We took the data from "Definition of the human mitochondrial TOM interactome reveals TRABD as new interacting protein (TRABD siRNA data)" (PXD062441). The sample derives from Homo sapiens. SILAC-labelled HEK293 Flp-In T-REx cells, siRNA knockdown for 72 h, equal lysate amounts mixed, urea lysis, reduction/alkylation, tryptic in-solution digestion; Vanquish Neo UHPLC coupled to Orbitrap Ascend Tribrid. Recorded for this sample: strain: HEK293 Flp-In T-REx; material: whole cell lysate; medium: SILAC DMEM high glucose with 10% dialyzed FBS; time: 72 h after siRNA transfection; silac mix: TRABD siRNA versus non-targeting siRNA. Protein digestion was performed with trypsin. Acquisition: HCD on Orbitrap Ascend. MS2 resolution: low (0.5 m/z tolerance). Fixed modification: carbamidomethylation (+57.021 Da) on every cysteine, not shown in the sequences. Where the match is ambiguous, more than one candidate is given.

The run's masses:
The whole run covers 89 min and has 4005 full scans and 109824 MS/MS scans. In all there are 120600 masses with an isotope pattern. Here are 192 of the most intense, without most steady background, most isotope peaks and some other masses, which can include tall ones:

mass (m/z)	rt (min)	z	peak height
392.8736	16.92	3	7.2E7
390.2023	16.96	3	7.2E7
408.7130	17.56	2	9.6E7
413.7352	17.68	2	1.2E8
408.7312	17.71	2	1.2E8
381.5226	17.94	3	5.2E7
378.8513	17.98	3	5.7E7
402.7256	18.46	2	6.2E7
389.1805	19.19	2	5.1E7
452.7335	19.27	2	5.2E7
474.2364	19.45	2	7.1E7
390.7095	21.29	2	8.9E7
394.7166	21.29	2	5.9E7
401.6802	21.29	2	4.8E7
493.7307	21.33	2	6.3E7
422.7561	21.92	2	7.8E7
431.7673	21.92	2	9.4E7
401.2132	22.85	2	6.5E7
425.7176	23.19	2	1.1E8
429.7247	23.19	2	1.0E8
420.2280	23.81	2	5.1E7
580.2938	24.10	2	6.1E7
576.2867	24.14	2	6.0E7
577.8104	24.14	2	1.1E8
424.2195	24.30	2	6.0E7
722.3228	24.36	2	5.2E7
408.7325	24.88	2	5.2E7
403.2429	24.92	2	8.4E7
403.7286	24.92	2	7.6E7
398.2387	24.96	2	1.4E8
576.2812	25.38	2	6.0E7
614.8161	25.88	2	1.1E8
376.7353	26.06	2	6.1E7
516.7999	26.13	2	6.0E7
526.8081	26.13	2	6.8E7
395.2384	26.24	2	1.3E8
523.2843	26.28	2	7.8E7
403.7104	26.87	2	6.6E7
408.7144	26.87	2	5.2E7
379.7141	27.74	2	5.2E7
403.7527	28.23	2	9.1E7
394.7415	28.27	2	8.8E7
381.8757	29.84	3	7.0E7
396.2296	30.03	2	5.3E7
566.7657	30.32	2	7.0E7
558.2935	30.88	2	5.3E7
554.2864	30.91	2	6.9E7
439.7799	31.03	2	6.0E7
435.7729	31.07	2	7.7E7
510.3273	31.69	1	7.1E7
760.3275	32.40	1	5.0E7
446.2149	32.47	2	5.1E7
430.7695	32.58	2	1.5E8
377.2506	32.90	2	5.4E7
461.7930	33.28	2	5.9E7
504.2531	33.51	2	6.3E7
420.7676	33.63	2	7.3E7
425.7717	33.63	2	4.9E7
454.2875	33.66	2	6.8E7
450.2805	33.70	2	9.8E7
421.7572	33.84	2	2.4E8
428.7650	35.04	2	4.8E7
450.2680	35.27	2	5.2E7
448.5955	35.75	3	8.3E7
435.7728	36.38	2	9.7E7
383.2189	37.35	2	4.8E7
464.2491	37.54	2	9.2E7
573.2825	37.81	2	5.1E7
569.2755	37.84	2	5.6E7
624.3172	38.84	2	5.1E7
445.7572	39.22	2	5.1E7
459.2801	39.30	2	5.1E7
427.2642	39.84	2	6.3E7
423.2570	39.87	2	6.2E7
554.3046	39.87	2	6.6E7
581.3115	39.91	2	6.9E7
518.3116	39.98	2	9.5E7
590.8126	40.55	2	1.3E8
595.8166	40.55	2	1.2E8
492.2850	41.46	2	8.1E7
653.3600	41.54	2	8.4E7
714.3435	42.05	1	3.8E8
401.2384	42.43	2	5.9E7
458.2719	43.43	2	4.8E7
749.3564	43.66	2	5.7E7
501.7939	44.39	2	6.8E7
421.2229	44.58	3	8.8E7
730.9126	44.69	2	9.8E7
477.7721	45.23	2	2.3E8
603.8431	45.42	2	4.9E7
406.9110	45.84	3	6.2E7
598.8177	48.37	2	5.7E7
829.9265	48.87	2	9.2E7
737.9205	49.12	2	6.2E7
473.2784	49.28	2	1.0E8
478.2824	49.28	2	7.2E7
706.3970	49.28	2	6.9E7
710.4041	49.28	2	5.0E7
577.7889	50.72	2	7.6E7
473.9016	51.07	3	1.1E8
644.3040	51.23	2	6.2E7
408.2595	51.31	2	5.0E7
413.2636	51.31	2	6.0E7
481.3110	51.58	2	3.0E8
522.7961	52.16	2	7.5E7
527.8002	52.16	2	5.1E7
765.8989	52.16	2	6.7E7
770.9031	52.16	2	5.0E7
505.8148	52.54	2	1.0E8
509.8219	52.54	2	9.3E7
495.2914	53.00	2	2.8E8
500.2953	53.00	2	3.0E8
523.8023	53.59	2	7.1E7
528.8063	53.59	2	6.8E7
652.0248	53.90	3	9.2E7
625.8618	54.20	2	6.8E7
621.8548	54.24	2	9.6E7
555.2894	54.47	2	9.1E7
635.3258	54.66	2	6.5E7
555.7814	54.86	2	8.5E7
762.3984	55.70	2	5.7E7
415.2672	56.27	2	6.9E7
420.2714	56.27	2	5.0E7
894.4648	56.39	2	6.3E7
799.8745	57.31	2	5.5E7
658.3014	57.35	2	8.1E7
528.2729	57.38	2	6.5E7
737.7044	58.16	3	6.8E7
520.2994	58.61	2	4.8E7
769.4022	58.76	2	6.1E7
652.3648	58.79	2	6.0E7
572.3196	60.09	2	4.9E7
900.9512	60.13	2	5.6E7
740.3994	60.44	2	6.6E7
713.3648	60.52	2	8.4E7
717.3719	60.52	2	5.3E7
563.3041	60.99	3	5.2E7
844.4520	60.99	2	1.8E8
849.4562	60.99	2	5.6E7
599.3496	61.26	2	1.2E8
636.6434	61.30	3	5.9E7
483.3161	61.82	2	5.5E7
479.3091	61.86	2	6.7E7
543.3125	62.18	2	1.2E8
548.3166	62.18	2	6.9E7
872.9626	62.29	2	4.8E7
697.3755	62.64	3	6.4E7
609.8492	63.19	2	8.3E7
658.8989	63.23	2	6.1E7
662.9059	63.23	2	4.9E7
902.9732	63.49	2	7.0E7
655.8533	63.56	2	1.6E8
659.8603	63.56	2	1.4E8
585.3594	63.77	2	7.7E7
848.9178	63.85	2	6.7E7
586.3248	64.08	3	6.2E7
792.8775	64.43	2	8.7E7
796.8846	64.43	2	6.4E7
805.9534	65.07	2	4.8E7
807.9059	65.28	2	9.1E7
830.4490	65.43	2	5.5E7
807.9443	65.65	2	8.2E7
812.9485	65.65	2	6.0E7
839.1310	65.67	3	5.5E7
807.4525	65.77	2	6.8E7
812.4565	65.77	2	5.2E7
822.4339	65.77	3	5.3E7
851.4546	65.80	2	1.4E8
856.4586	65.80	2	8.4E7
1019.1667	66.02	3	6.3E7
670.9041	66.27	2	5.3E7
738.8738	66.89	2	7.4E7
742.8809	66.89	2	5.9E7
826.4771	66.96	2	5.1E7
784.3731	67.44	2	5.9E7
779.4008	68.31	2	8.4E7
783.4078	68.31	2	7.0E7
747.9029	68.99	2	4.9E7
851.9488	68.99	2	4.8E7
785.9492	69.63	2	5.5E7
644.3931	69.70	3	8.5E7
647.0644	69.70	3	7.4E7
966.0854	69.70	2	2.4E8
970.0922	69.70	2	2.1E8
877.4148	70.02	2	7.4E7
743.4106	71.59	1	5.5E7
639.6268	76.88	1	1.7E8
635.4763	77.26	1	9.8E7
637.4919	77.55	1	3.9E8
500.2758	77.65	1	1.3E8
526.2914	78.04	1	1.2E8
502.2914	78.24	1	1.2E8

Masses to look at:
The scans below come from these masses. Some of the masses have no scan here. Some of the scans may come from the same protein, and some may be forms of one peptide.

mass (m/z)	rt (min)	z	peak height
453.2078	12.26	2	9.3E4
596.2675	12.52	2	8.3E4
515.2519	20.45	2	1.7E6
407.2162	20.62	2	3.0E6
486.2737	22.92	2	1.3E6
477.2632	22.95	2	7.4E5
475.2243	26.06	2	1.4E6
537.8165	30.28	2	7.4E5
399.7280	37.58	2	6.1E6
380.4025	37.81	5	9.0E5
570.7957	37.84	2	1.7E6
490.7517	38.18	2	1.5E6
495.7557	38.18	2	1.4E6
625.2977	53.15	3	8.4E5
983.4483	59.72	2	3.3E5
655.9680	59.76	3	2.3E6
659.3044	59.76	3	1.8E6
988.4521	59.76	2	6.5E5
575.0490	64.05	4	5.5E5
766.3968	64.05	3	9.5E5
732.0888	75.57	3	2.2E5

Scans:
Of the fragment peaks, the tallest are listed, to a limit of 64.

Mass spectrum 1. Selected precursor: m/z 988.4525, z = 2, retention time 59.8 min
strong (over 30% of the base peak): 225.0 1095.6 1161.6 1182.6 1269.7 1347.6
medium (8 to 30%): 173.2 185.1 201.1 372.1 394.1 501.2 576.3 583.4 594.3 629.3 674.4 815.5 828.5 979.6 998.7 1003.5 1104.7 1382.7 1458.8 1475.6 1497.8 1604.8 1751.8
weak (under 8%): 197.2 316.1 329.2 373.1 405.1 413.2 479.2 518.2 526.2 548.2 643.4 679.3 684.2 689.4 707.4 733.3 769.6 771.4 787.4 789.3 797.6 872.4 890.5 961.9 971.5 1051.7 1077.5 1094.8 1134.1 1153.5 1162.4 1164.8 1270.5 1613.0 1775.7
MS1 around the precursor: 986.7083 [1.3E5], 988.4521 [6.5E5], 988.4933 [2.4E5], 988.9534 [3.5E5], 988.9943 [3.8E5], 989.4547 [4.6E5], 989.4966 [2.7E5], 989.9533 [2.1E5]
Call: SHFEQWGTLTDCVVMR[Label:13C(6)15N(4)] (prob. 99%)
Protein: Heterogeneous nuclear ribonucleoprotein A1 (HNRNPA1, P09651) (or a close relative)
Marked peaks: 185.1 -> y1, 197.2 -> a2, 225.0 -> b2, 316.1 -> y2, 372.1 -> b3, 373.1 -> b3 iso1, 501.2 -> b4, 594.3 -> b10 2+, 629.3 -> b5, 674.4 -> y5 or y11 2+, 771.4 -> y6-H2O, 787.4 -> a6, 789.3 -> y6, 815.5 -> b6, 890.5 -> y7, 979.6 -> parent-H2O 2+, 1003.5 -> y8, 1104.7 -> y9, 1161.6 -> y10, 1162.4 -> y10 iso1, 1347.6 -> y11, 1475.6 -> y12, 1604.8 -> y13, 1751.8 -> y14

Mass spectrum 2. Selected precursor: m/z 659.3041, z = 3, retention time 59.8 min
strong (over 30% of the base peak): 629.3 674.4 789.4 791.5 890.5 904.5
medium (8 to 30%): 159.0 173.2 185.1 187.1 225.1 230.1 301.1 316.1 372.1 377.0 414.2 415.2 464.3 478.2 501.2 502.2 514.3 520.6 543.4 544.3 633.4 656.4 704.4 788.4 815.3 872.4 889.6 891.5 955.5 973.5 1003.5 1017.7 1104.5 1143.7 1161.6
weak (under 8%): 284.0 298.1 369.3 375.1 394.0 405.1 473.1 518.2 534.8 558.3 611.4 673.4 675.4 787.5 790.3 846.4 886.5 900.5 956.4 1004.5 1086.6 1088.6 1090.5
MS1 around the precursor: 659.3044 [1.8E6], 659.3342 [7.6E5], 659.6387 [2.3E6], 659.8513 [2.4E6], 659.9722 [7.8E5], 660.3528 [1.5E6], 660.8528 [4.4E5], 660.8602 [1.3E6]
Same neutral mass as scan 1, at another charge and at about the same time. The peaks in common include scan 1's b6, y1, y2, y6, y7, y8, y9 and y10.
Call: SHFEQWGTLTDCVVMR[Label:13C(6)15N(4)] (prob. 99%)
Protein: Heterogeneous nuclear ribonucleoprotein A1 (HNRNPA1, P09651) (or a close relative)
Marked peaks: 159.0 -> Imm-W, 185.1 -> y1, 225.1 -> b2, 298.1 -> y2-H2O, 316.1 -> y2, 372.1 -> b3, 415.2 -> y3, 478.2 -> b8-H2O 2+, 501.2 -> b4, 514.3 -> y4, 534.8 -> b9-H2O 2+, 611.4 -> b5-H2O, 629.3 -> b5, 674.4 -> y5, 675.4 -> y5 iso1, 789.4 -> y6, 790.3 -> y6 iso1, 815.3 -> b6, 872.4 -> b7, 890.5 -> y7, 891.5 -> y7 iso1, 973.5 -> b8, 1003.5 -> y8, 1004.5 -> y8 iso1, 1086.6 -> b9, 1104.5 -> y9, 1161.6 -> y10

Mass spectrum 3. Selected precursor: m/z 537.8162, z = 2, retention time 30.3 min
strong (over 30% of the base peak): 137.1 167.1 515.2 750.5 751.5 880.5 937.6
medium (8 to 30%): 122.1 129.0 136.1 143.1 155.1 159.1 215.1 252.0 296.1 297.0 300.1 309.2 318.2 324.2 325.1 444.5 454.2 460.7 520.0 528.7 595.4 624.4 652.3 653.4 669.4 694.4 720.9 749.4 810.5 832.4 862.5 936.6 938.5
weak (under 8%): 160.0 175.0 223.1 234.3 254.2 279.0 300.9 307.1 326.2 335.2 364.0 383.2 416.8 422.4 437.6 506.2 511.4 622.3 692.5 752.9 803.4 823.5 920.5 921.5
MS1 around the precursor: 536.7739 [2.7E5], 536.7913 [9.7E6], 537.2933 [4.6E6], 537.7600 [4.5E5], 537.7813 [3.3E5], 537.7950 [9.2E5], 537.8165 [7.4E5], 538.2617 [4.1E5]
Call: K[Label:13C(6)15N(2)]QWLQEVK[Label:13C(6)15N(2)] (prob. 90%)
Protein: Aspartate aminotransferase, mitochondrial (GOT2, P00505)
Marked peaks: 137.1 -> y1-H2O, 155.1 -> y1, 159.1 -> Imm-W, 254.2 -> y2, 383.2 -> y3, 511.4 -> y4, 528.7 -> parent-H2O 2+, 624.4 -> y5, 692.5 -> b5, 803.4 -> b6-H2O, 810.5 -> y6

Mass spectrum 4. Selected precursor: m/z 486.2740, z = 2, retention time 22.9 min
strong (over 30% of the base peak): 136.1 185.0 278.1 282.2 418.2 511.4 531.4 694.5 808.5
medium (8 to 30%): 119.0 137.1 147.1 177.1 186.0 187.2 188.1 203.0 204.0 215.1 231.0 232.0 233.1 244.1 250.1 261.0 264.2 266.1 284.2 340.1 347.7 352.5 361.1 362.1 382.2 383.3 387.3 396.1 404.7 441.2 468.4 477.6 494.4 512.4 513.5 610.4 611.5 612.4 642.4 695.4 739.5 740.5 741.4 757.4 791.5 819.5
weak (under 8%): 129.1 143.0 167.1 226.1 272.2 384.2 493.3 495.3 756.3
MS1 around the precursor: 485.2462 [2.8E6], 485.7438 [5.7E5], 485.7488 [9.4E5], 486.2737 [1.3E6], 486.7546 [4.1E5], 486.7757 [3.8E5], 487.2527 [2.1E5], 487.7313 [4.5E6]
Call: YNYLK[Label:13C(6)15N(2)]PR[Label:13C(6)15N(4)] (prob. 99%)
Protein: ATP synthase F(0) complex subunit e, mitochondrial (ATP5ME, P56385)
Marked peaks: 167.1 -> y1-H2O, 185.0 -> y1, 250.1 -> a2, 261.0 -> b2-NH3, 264.2 -> y2-H2O, 278.1 -> b2, 282.2 -> y2, 347.7 -> y5 2+, 404.7 -> y6 2+, 418.2 -> y3, 441.2 -> b3, 531.4 -> y4, 694.5 -> y5, 695.4 -> y5 iso1, 791.5 -> y6-NH3, 808.5 -> y6

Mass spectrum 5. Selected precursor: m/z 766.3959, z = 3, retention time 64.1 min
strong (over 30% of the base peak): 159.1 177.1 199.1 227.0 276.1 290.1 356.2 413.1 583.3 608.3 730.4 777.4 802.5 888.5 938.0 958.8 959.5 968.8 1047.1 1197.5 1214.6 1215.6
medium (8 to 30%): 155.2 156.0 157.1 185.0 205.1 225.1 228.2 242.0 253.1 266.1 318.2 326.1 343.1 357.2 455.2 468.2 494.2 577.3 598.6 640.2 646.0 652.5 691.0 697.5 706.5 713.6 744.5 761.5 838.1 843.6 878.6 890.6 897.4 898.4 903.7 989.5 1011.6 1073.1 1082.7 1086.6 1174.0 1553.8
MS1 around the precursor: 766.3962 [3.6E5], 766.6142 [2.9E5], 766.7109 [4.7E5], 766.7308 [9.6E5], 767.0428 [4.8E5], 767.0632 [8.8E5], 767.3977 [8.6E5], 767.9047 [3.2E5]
Call: GFAFVTFDDHDSVDK[Label:13C(6)15N(2)]IVIQK[Label:13C(6)15N(2)] (prob. 99%)
Protein: Heterogeneous nuclear ribonucleoprotein A1 (HNRNPA1, P09651) (or a close relative)
Marked peaks: 155.2 -> y1, 177.1 -> a2, 205.1 -> b2, 266.1 -> y2-NH3, 276.1 -> b3, 494.2 -> a5, 608.3 -> y5, 744.5 -> y6, 777.4 -> b14 2+, 838.1 -> y14 2+, 888.5 -> y15 2+, 938.0 -> y16 2+, 958.8 -> y8, 1011.6 -> y17 2+, 1047.1 -> y18 2+, 1553.8 -> b14

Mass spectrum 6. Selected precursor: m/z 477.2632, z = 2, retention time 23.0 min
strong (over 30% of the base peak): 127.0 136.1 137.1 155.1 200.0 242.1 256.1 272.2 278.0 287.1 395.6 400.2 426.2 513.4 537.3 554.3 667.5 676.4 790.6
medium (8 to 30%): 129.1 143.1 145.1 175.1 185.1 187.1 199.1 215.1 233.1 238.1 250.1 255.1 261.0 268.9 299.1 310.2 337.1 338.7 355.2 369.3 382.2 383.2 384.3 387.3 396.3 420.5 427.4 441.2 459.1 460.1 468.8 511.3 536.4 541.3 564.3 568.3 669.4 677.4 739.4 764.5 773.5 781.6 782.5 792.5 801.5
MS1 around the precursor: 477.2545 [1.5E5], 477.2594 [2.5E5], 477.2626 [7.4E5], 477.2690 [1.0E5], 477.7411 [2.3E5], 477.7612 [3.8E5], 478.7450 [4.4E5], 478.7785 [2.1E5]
Relative to scan 4, the neutral mass is about 18.02 Da lighter. The peaks in common include scan 4's b2 and b3. Moved by the same mass, divided by the ion's charge: scan 4's y3 to 400.2, y4 to 513.4, y5 to 676.4, y5 2+ to 338.7, y6 to 790.6.
Call: YNYLKPR (prob. 99%)
Protein: ATP synthase F(0) complex subunit e, mitochondrial (ATP5ME, P56385)
Marked peaks: 175.1 -> y1, 250.1 -> a2, 255.1 -> y2-NH3, 261.0 -> b2-NH3, 272.2 -> y2, 278.0 -> b2, 338.7 -> y5 2+, 383.2 -> y3-NH3, 400.2 -> y3, 441.2 -> b3, 513.4 -> y4, 554.3 -> b4, 676.4 -> y5, 677.4 -> y5 iso1, 773.5 -> y6-NH3, 790.6 -> y6

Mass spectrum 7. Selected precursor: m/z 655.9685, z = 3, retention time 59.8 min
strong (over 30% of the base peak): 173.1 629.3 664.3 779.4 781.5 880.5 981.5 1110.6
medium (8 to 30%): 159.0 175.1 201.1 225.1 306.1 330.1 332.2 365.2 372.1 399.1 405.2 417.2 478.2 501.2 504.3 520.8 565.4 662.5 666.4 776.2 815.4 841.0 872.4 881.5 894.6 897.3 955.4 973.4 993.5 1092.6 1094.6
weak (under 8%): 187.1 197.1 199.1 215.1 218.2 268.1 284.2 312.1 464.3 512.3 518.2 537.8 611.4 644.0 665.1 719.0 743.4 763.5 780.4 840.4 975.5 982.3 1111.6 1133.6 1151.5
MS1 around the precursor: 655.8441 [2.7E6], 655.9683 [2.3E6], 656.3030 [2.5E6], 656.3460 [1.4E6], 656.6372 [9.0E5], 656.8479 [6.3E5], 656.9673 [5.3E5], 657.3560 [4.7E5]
Relative to scan 1, this peptide measures about 10.01 Da lighter. The peaks in common include that scan's b2, b3, b4, b5 and b6. Moved by the same mass: that scan's y1 to 175.1, y2 to 306.1, y6 to 779.4, y7 to 880.5, y8 to 993.5.
Call: SHFEQWGTLTDCVVMR (prob. 99%)
Protein: Heterogeneous nuclear ribonucleoprotein A1 (HNRNPA1, P09651) (or a close relative)
Marked peaks: 159.0 -> Imm-W, 175.1 -> y1, 197.1 -> a2, 225.1 -> b2, 306.1 -> y2, 372.1 -> b3, 405.2 -> y3, 478.2 -> b8-H2O 2+, 501.2 -> b4, 504.3 -> y4, 629.3 -> b5, 664.3 -> y5, 665.1 -> y5 iso1, 779.4 -> y6, 780.4 -> y6 iso1, 781.5 -> b13 2+, 815.4 -> b6, 872.4 -> b7, 880.5 -> y7, 881.5 -> y7 iso1, 955.4 -> b8-H2O, 973.4 -> b8, 975.5 -> y8-H2O, 993.5 -> y8, 1094.6 -> y9, 1133.6 -> y10-H2O, 1151.5 -> y10

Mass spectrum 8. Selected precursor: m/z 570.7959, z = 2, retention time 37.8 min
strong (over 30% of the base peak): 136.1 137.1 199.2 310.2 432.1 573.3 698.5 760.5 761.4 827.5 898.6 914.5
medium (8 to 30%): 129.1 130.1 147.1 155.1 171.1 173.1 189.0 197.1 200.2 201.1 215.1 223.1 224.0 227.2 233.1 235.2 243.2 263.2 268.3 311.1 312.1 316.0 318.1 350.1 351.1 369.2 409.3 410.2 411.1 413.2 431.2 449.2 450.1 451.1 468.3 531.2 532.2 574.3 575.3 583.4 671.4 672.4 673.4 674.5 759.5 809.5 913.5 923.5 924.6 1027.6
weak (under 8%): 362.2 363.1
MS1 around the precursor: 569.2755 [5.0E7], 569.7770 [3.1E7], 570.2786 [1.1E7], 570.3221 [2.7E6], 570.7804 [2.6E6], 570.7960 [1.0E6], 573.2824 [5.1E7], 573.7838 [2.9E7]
Call: ELAEDDSILK[Label:13C(6)15N(2)] (prob. 99%)
Protein: ATP synthase F(0) complex subunit e, mitochondrial (ATP5ME, P56385)
Marked peaks: 155.1 -> y1, 243.2 -> b2, 268.3 -> y2, 468.3 -> y4, 583.4 -> y5, 673.4 -> b6, 698.5 -> y6, 760.5 -> b7, 809.5 -> y7-H2O, 827.5 -> y7, 898.6 -> y8

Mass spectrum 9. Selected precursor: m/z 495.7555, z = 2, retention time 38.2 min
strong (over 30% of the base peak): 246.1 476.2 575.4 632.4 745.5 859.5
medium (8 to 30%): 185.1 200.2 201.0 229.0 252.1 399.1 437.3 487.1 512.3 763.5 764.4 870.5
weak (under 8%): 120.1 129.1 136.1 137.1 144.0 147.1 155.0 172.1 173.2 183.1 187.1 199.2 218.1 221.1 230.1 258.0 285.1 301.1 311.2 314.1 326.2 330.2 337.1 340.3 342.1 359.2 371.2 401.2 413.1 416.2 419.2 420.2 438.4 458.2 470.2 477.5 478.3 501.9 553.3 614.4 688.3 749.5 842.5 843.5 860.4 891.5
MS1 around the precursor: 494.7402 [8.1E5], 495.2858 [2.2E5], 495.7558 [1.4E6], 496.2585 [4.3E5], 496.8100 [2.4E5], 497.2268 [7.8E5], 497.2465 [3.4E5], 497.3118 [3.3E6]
Call: MNLGVGAYR[Label:13C(6)15N(4)] (prob. 99%)
Protein: Aspartate aminotransferase, mitochondrial (GOT2, P00505)
Marked peaks: 136.1 -> Imm-Y, 185.1 -> y1, 218.1 -> a2, 229.0 -> b2-NH3, 246.1 -> b2, 330.2 -> y2-H2O, 359.2 -> b3, 401.2 -> y3-H2O, 416.2 -> b4, 419.2 -> y3, 476.2 -> y4, 487.1 -> parent-H2O 2+, 575.4 -> y5, 614.4 -> y6-H2O, 632.4 -> y6, 745.5 -> y7, 842.5 -> y8-NH3, 859.5 -> y8, 860.4 -> y8 iso1

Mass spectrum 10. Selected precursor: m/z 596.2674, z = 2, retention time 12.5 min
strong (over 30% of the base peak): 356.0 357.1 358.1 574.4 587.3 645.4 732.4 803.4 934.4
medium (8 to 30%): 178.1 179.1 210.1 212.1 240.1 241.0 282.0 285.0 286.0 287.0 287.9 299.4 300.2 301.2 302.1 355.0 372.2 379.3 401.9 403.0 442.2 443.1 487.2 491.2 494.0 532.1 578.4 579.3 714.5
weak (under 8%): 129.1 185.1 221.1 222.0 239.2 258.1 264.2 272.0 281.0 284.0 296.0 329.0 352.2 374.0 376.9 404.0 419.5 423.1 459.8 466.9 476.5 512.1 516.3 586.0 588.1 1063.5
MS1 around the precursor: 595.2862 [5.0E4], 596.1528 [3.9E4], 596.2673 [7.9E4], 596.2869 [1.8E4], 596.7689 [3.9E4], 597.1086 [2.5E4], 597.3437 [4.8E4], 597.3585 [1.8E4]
Call: QEMASASSSQR[Label:13C(6)15N(4)] (prob. 99%)
Protein: Heterogeneous nuclear ribonucleoprotein A1 (HNRNPA1, P09651) (or a close relative)
Marked peaks: 185.1 -> y1, 240.1 -> b2-H2O, 258.1 -> b2, 287.9 -> y5 2+, 372.2 -> b3-NH3, 442.2 -> b4-H2O, 487.2 -> y4, 574.4 -> y5, 587.3 -> parent-H2O 2+, 645.4 -> y6, 732.4 -> y7, 803.4 -> y8, 934.4 -> y9, 1063.5 -> y10

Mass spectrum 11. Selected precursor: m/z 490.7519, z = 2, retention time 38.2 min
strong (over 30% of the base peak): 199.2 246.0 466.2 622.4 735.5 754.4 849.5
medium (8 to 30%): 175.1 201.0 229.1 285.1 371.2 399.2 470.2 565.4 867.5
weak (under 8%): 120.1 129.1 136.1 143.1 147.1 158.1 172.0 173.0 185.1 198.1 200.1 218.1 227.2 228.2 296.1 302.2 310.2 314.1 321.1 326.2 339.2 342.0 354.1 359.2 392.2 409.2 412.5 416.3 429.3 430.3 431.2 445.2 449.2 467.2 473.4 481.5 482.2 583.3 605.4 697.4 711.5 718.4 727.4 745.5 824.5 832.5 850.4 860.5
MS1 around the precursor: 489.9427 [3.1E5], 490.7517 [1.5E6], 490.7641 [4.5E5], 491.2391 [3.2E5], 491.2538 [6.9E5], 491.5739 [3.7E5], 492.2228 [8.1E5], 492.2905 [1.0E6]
Relative to scan 9, the neutral mass is about 10.01 Da lighter. Shared peaks include that scan's b2, b3 and b4. Moved by the same mass: that scan's y1 to 175.1, y3 to 409.2, y4 to 466.2, y5 to 565.4, y6 to 622.4.
Call: MNLGVGAYR (prob. 99%)
Protein: Aspartate aminotransferase, mitochondrial (GOT2, P00505)
Marked peaks: 136.1 -> Imm-Y, 158.1 -> y1-NH3, 175.1 -> y1, 218.1 -> a2, 228.2 -> b2-H2O, 229.1 -> b2-NH3, 246.0 -> b2, 359.2 -> b3, 399.2 -> b4-NH3, 409.2 -> y3, 416.3 -> b4, 449.2 -> y4-NH3, 466.2 -> y4, 467.2 -> y4 iso1, 565.4 -> y5, 605.4 -> y6-NH3, 622.4 -> y6, 718.4 -> y7-NH3, 735.5 -> y7, 832.5 -> y8-NH3, 849.5 -> y8, 850.4 -> y8 iso1

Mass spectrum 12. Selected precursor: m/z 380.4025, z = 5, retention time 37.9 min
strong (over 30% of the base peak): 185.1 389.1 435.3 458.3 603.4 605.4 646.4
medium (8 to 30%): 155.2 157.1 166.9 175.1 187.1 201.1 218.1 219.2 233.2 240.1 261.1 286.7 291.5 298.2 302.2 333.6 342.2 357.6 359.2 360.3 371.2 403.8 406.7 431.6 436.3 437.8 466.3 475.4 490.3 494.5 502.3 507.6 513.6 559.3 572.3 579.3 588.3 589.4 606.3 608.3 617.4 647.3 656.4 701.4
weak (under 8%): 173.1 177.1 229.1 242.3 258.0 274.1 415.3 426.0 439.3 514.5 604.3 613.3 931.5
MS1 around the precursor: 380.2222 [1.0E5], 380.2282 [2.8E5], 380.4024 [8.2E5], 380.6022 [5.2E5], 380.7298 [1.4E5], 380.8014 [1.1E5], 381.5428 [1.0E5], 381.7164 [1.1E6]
Call: IFVGGIK[Label:13C(6)15N(2)]EDTEEHHLR[Label:13C(6)15N(4)] (prob. 50%); LFVGGIK[Label:13C(6)15N(2)]EDTEEHHLR[Label:13C(6)15N(4)] (prob. 50%)
I/L variants: identical fragment masses.
Protein: Heterogeneous nuclear ribonucleoprotein A1 (HNRNPA1, P09651) (or a close relative)
Marked peaks (top candidate): 185.1 -> y1, 218.1 -> y3 2+, 233.2 -> a2, 261.1 -> b2, 286.7 -> y4 2+, 298.2 -> y2, 342.2 -> b3-H2O, 360.3 -> b3, 435.3 -> y3, 436.3 -> y3 iso1, 466.3 -> y7 2+, 559.3 -> a6, 572.3 -> y4, 588.3 -> y9 2+, 656.4 -> y10 2+, 701.4 -> y5, 931.5 -> y7

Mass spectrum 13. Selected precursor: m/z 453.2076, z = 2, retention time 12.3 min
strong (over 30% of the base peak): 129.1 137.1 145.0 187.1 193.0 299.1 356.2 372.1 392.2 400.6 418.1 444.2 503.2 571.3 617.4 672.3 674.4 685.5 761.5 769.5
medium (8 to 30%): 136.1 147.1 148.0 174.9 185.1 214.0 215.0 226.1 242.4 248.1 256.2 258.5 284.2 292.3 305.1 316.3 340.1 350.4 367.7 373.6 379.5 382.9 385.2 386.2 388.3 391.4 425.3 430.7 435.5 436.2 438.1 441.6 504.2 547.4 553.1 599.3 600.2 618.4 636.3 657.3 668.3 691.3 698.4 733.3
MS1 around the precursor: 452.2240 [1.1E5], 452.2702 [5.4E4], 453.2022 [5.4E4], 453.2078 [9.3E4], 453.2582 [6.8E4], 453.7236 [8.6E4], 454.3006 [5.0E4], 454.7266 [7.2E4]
Call: SGSGNFGGGR[Label:13C(6)15N(4)] (prob. 99%)
Protein: Heterogeneous nuclear ribonucleoprotein A1 (HNRNPA1, P09651) (or a close relative)
Marked peaks: 145.0 -> b2, 185.1 -> y1, 214.0 -> b3-H2O, 242.4 -> y2, 299.1 -> y3, 356.2 -> y4, 385.2 -> b5-H2O, 444.2 -> parent-H2O 2+, 503.2 -> y5, 504.2 -> y5 iso1, 617.4 -> y6, 618.4 -> y6 iso1, 674.4 -> y7, 761.5 -> y8

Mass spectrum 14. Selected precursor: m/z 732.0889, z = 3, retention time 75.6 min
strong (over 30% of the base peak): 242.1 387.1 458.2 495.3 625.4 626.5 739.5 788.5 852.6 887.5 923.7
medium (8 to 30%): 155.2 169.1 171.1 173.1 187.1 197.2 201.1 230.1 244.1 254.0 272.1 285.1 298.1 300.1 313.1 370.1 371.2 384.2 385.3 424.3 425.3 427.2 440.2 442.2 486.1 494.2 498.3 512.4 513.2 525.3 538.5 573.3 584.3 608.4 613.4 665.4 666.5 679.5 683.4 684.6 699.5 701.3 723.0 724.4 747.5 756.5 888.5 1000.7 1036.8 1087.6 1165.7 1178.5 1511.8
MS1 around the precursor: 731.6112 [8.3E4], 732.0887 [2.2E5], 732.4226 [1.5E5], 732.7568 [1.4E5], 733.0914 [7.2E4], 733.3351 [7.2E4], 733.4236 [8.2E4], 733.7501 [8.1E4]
Call: AVAAASLVPVVESLVYLQTQK[Label:13C(6)15N(2)] (prob. 99%)
Protein: TATA-binding protein-associated factor 172 (BTAF1, O14981)
Marked peaks: 155.2 -> y1, 171.1 -> b2, 242.1 -> b3, 313.1 -> b4, 384.2 -> y3 or b5, 440.2 -> b10 2+, 495.3 -> y4-NH3, 512.4 -> y4, 584.3 -> b7, 608.4 -> y5-NH3, 625.4 -> y5, 665.4 -> b8-H2O, 683.4 -> b8, 747.5 -> y13-H2O 2+, 756.5 -> y13 2+, 788.5 -> y6, 887.5 -> y7, 888.5 -> y7 iso1, 1000.7 -> y8, 1087.6 -> y9, 1511.8 -> y13

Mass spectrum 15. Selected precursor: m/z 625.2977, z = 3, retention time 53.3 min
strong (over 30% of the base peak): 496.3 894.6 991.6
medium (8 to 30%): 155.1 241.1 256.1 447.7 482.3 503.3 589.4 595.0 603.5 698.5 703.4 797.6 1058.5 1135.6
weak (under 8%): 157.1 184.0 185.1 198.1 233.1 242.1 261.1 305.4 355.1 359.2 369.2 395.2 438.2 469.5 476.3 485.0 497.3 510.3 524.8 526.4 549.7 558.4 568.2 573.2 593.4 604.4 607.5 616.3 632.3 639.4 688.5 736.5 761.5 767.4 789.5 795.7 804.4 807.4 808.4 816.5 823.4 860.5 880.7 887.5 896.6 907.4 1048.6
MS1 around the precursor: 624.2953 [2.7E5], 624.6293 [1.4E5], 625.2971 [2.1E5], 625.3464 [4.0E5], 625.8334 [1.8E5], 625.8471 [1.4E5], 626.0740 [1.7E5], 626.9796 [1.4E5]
Call: R[Label:13C(6)15N(4)]GFAFVTFDDHDSVDK[Label:13C(6)15N(2)] (prob. 45%); anything else (prob. 55%)
Protein: Heterogeneous nuclear ribonucleoprotein A1 (HNRNPA1, P09651) (or a close relative), if the peptide is right
Marked peaks: 155.1 -> y1, 369.2 -> y3, 438.2 -> y4-H2O, 496.3 -> y13-H2O 3+ or y13-NH3 3+, 526.4 -> b9 2+, 589.4 -> b5, 688.5 -> b6, 789.5 -> b7, 823.4 -> y7, 860.5 -> b15 2+

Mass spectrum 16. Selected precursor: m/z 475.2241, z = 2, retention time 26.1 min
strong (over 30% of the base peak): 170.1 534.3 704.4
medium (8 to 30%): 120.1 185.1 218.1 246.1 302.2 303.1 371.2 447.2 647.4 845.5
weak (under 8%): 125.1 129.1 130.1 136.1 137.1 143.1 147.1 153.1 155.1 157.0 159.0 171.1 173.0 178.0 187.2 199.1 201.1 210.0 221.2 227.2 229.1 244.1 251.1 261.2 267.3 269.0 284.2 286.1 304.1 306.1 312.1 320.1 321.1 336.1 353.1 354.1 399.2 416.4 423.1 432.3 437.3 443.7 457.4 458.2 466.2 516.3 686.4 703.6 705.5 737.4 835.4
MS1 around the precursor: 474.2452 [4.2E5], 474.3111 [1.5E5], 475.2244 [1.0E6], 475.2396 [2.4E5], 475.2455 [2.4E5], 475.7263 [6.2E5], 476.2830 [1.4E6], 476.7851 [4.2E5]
Call: NMGLYGER[Label:13C(6)15N(4)] (prob. 99%)
Protein: Aspartate aminotransferase, mitochondrial (GOT2, P00505)
Marked peaks: 136.1 -> Imm-Y, 185.1 -> y1, 218.1 -> a2, 229.1 -> b2-NH3, 246.1 -> b2, 286.1 -> b3-NH3, 303.1 -> b3, 371.2 -> y3, 399.2 -> b4-NH3, 516.3 -> y4-H2O, 534.3 -> y4, 647.4 -> y5, 686.4 -> y6-H2O, 704.4 -> y6, 705.5 -> y6 iso1, 835.4 -> y7

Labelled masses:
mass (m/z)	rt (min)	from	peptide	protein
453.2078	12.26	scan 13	SGSGNFGGGR[Label:13C(6)15N(4)]	HNRNPA1 (or a close relative)
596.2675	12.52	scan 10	QEMASASSSQR[Label:13C(6)15N(4)]	HNRNPA1 (or a close relative)
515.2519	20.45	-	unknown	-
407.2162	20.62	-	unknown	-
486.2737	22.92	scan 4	YNYLK[Label:13C(6)15N(2)]PR[Label:13C(6)15N(4)]	ATP5ME
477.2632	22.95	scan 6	YNYLKPR	ATP5ME
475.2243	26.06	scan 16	NMGLYGER[Label:13C(6)15N(4)]	GOT2
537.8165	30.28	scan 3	K[Label:13C(6)15N(2)]QWLQEVK[Label:13C(6)15N(2)]	GOT2
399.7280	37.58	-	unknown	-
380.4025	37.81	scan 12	IFVGGIK[Label:13C(6)15N(2)]EDTEEHHLR[Label:13C(6)15N(4)] (I or L uncertain)	HNRNPA1 (or a close relative)
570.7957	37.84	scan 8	ELAEDDSILK[Label:13C(6)15N(2)]	ATP5ME
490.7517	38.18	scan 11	MNLGVGAYR	GOT2
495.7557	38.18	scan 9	MNLGVGAYR[Label:13C(6)15N(4)]	GOT2
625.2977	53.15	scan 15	R[Label:13C(6)15N(4)]GFAFVTFDDHDSVDK[Label:13C(6)15N(2)] (only a guess)	HNRNPA1 (or a close relative), if the peptide is right
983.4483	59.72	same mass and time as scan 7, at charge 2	SHFEQWGTLTDCVVMR	HNRNPA1 (or a close relative)
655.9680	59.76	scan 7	SHFEQWGTLTDCVVMR	HNRNPA1 (or a close relative)
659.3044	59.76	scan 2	SHFEQWGTLTDCVVMR[Label:13C(6)15N(4)]	HNRNPA1 (or a close relative)
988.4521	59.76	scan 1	SHFEQWGTLTDCVVMR[Label:13C(6)15N(4)]	HNRNPA1 (or a close relative)
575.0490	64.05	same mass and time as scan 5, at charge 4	GFAFVTFDDHDSVDK[Label:13C(6)15N(2)]IVIQK[Label:13C(6)15N(2)]	HNRNPA1 (or a close relative)
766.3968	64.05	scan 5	GFAFVTFDDHDSVDK[Label:13C(6)15N(2)]IVIQK[Label:13C(6)15N(2)]	HNRNPA1 (or a close relative)
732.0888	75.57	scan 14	AVAAASLVPVVESLVYLQTQK[Label:13C(6)15N(2)]	BTAF1

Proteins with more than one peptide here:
- Scans 1, 2, 5, 7, 10, 12 and 13: 5 peptides of Heterogeneous nuclear ribonucleoprotein A1 (HNRNPA1, P09651). These scans cover residues 32-47, 107-122, 147-166, 184-194 and 197-206 of its 372 residues. Each could also come from a close relative. Scan 15 may belong here too.
- Scans 3, 9, 11 and 16: 3 peptides of Aspartate aminotransferase, mitochondrial (GOT2, P00505). These scans cover residues 60-68, 280-287 and 338-345 of its 430 residues.
- Scans 4, 6 and 8: 2 peptides of ATP synthase F(0) complex subunit e, mitochondrial (ATP5ME, P56385). These scans cover residues 30-36 and 60-69 of its 69 residues.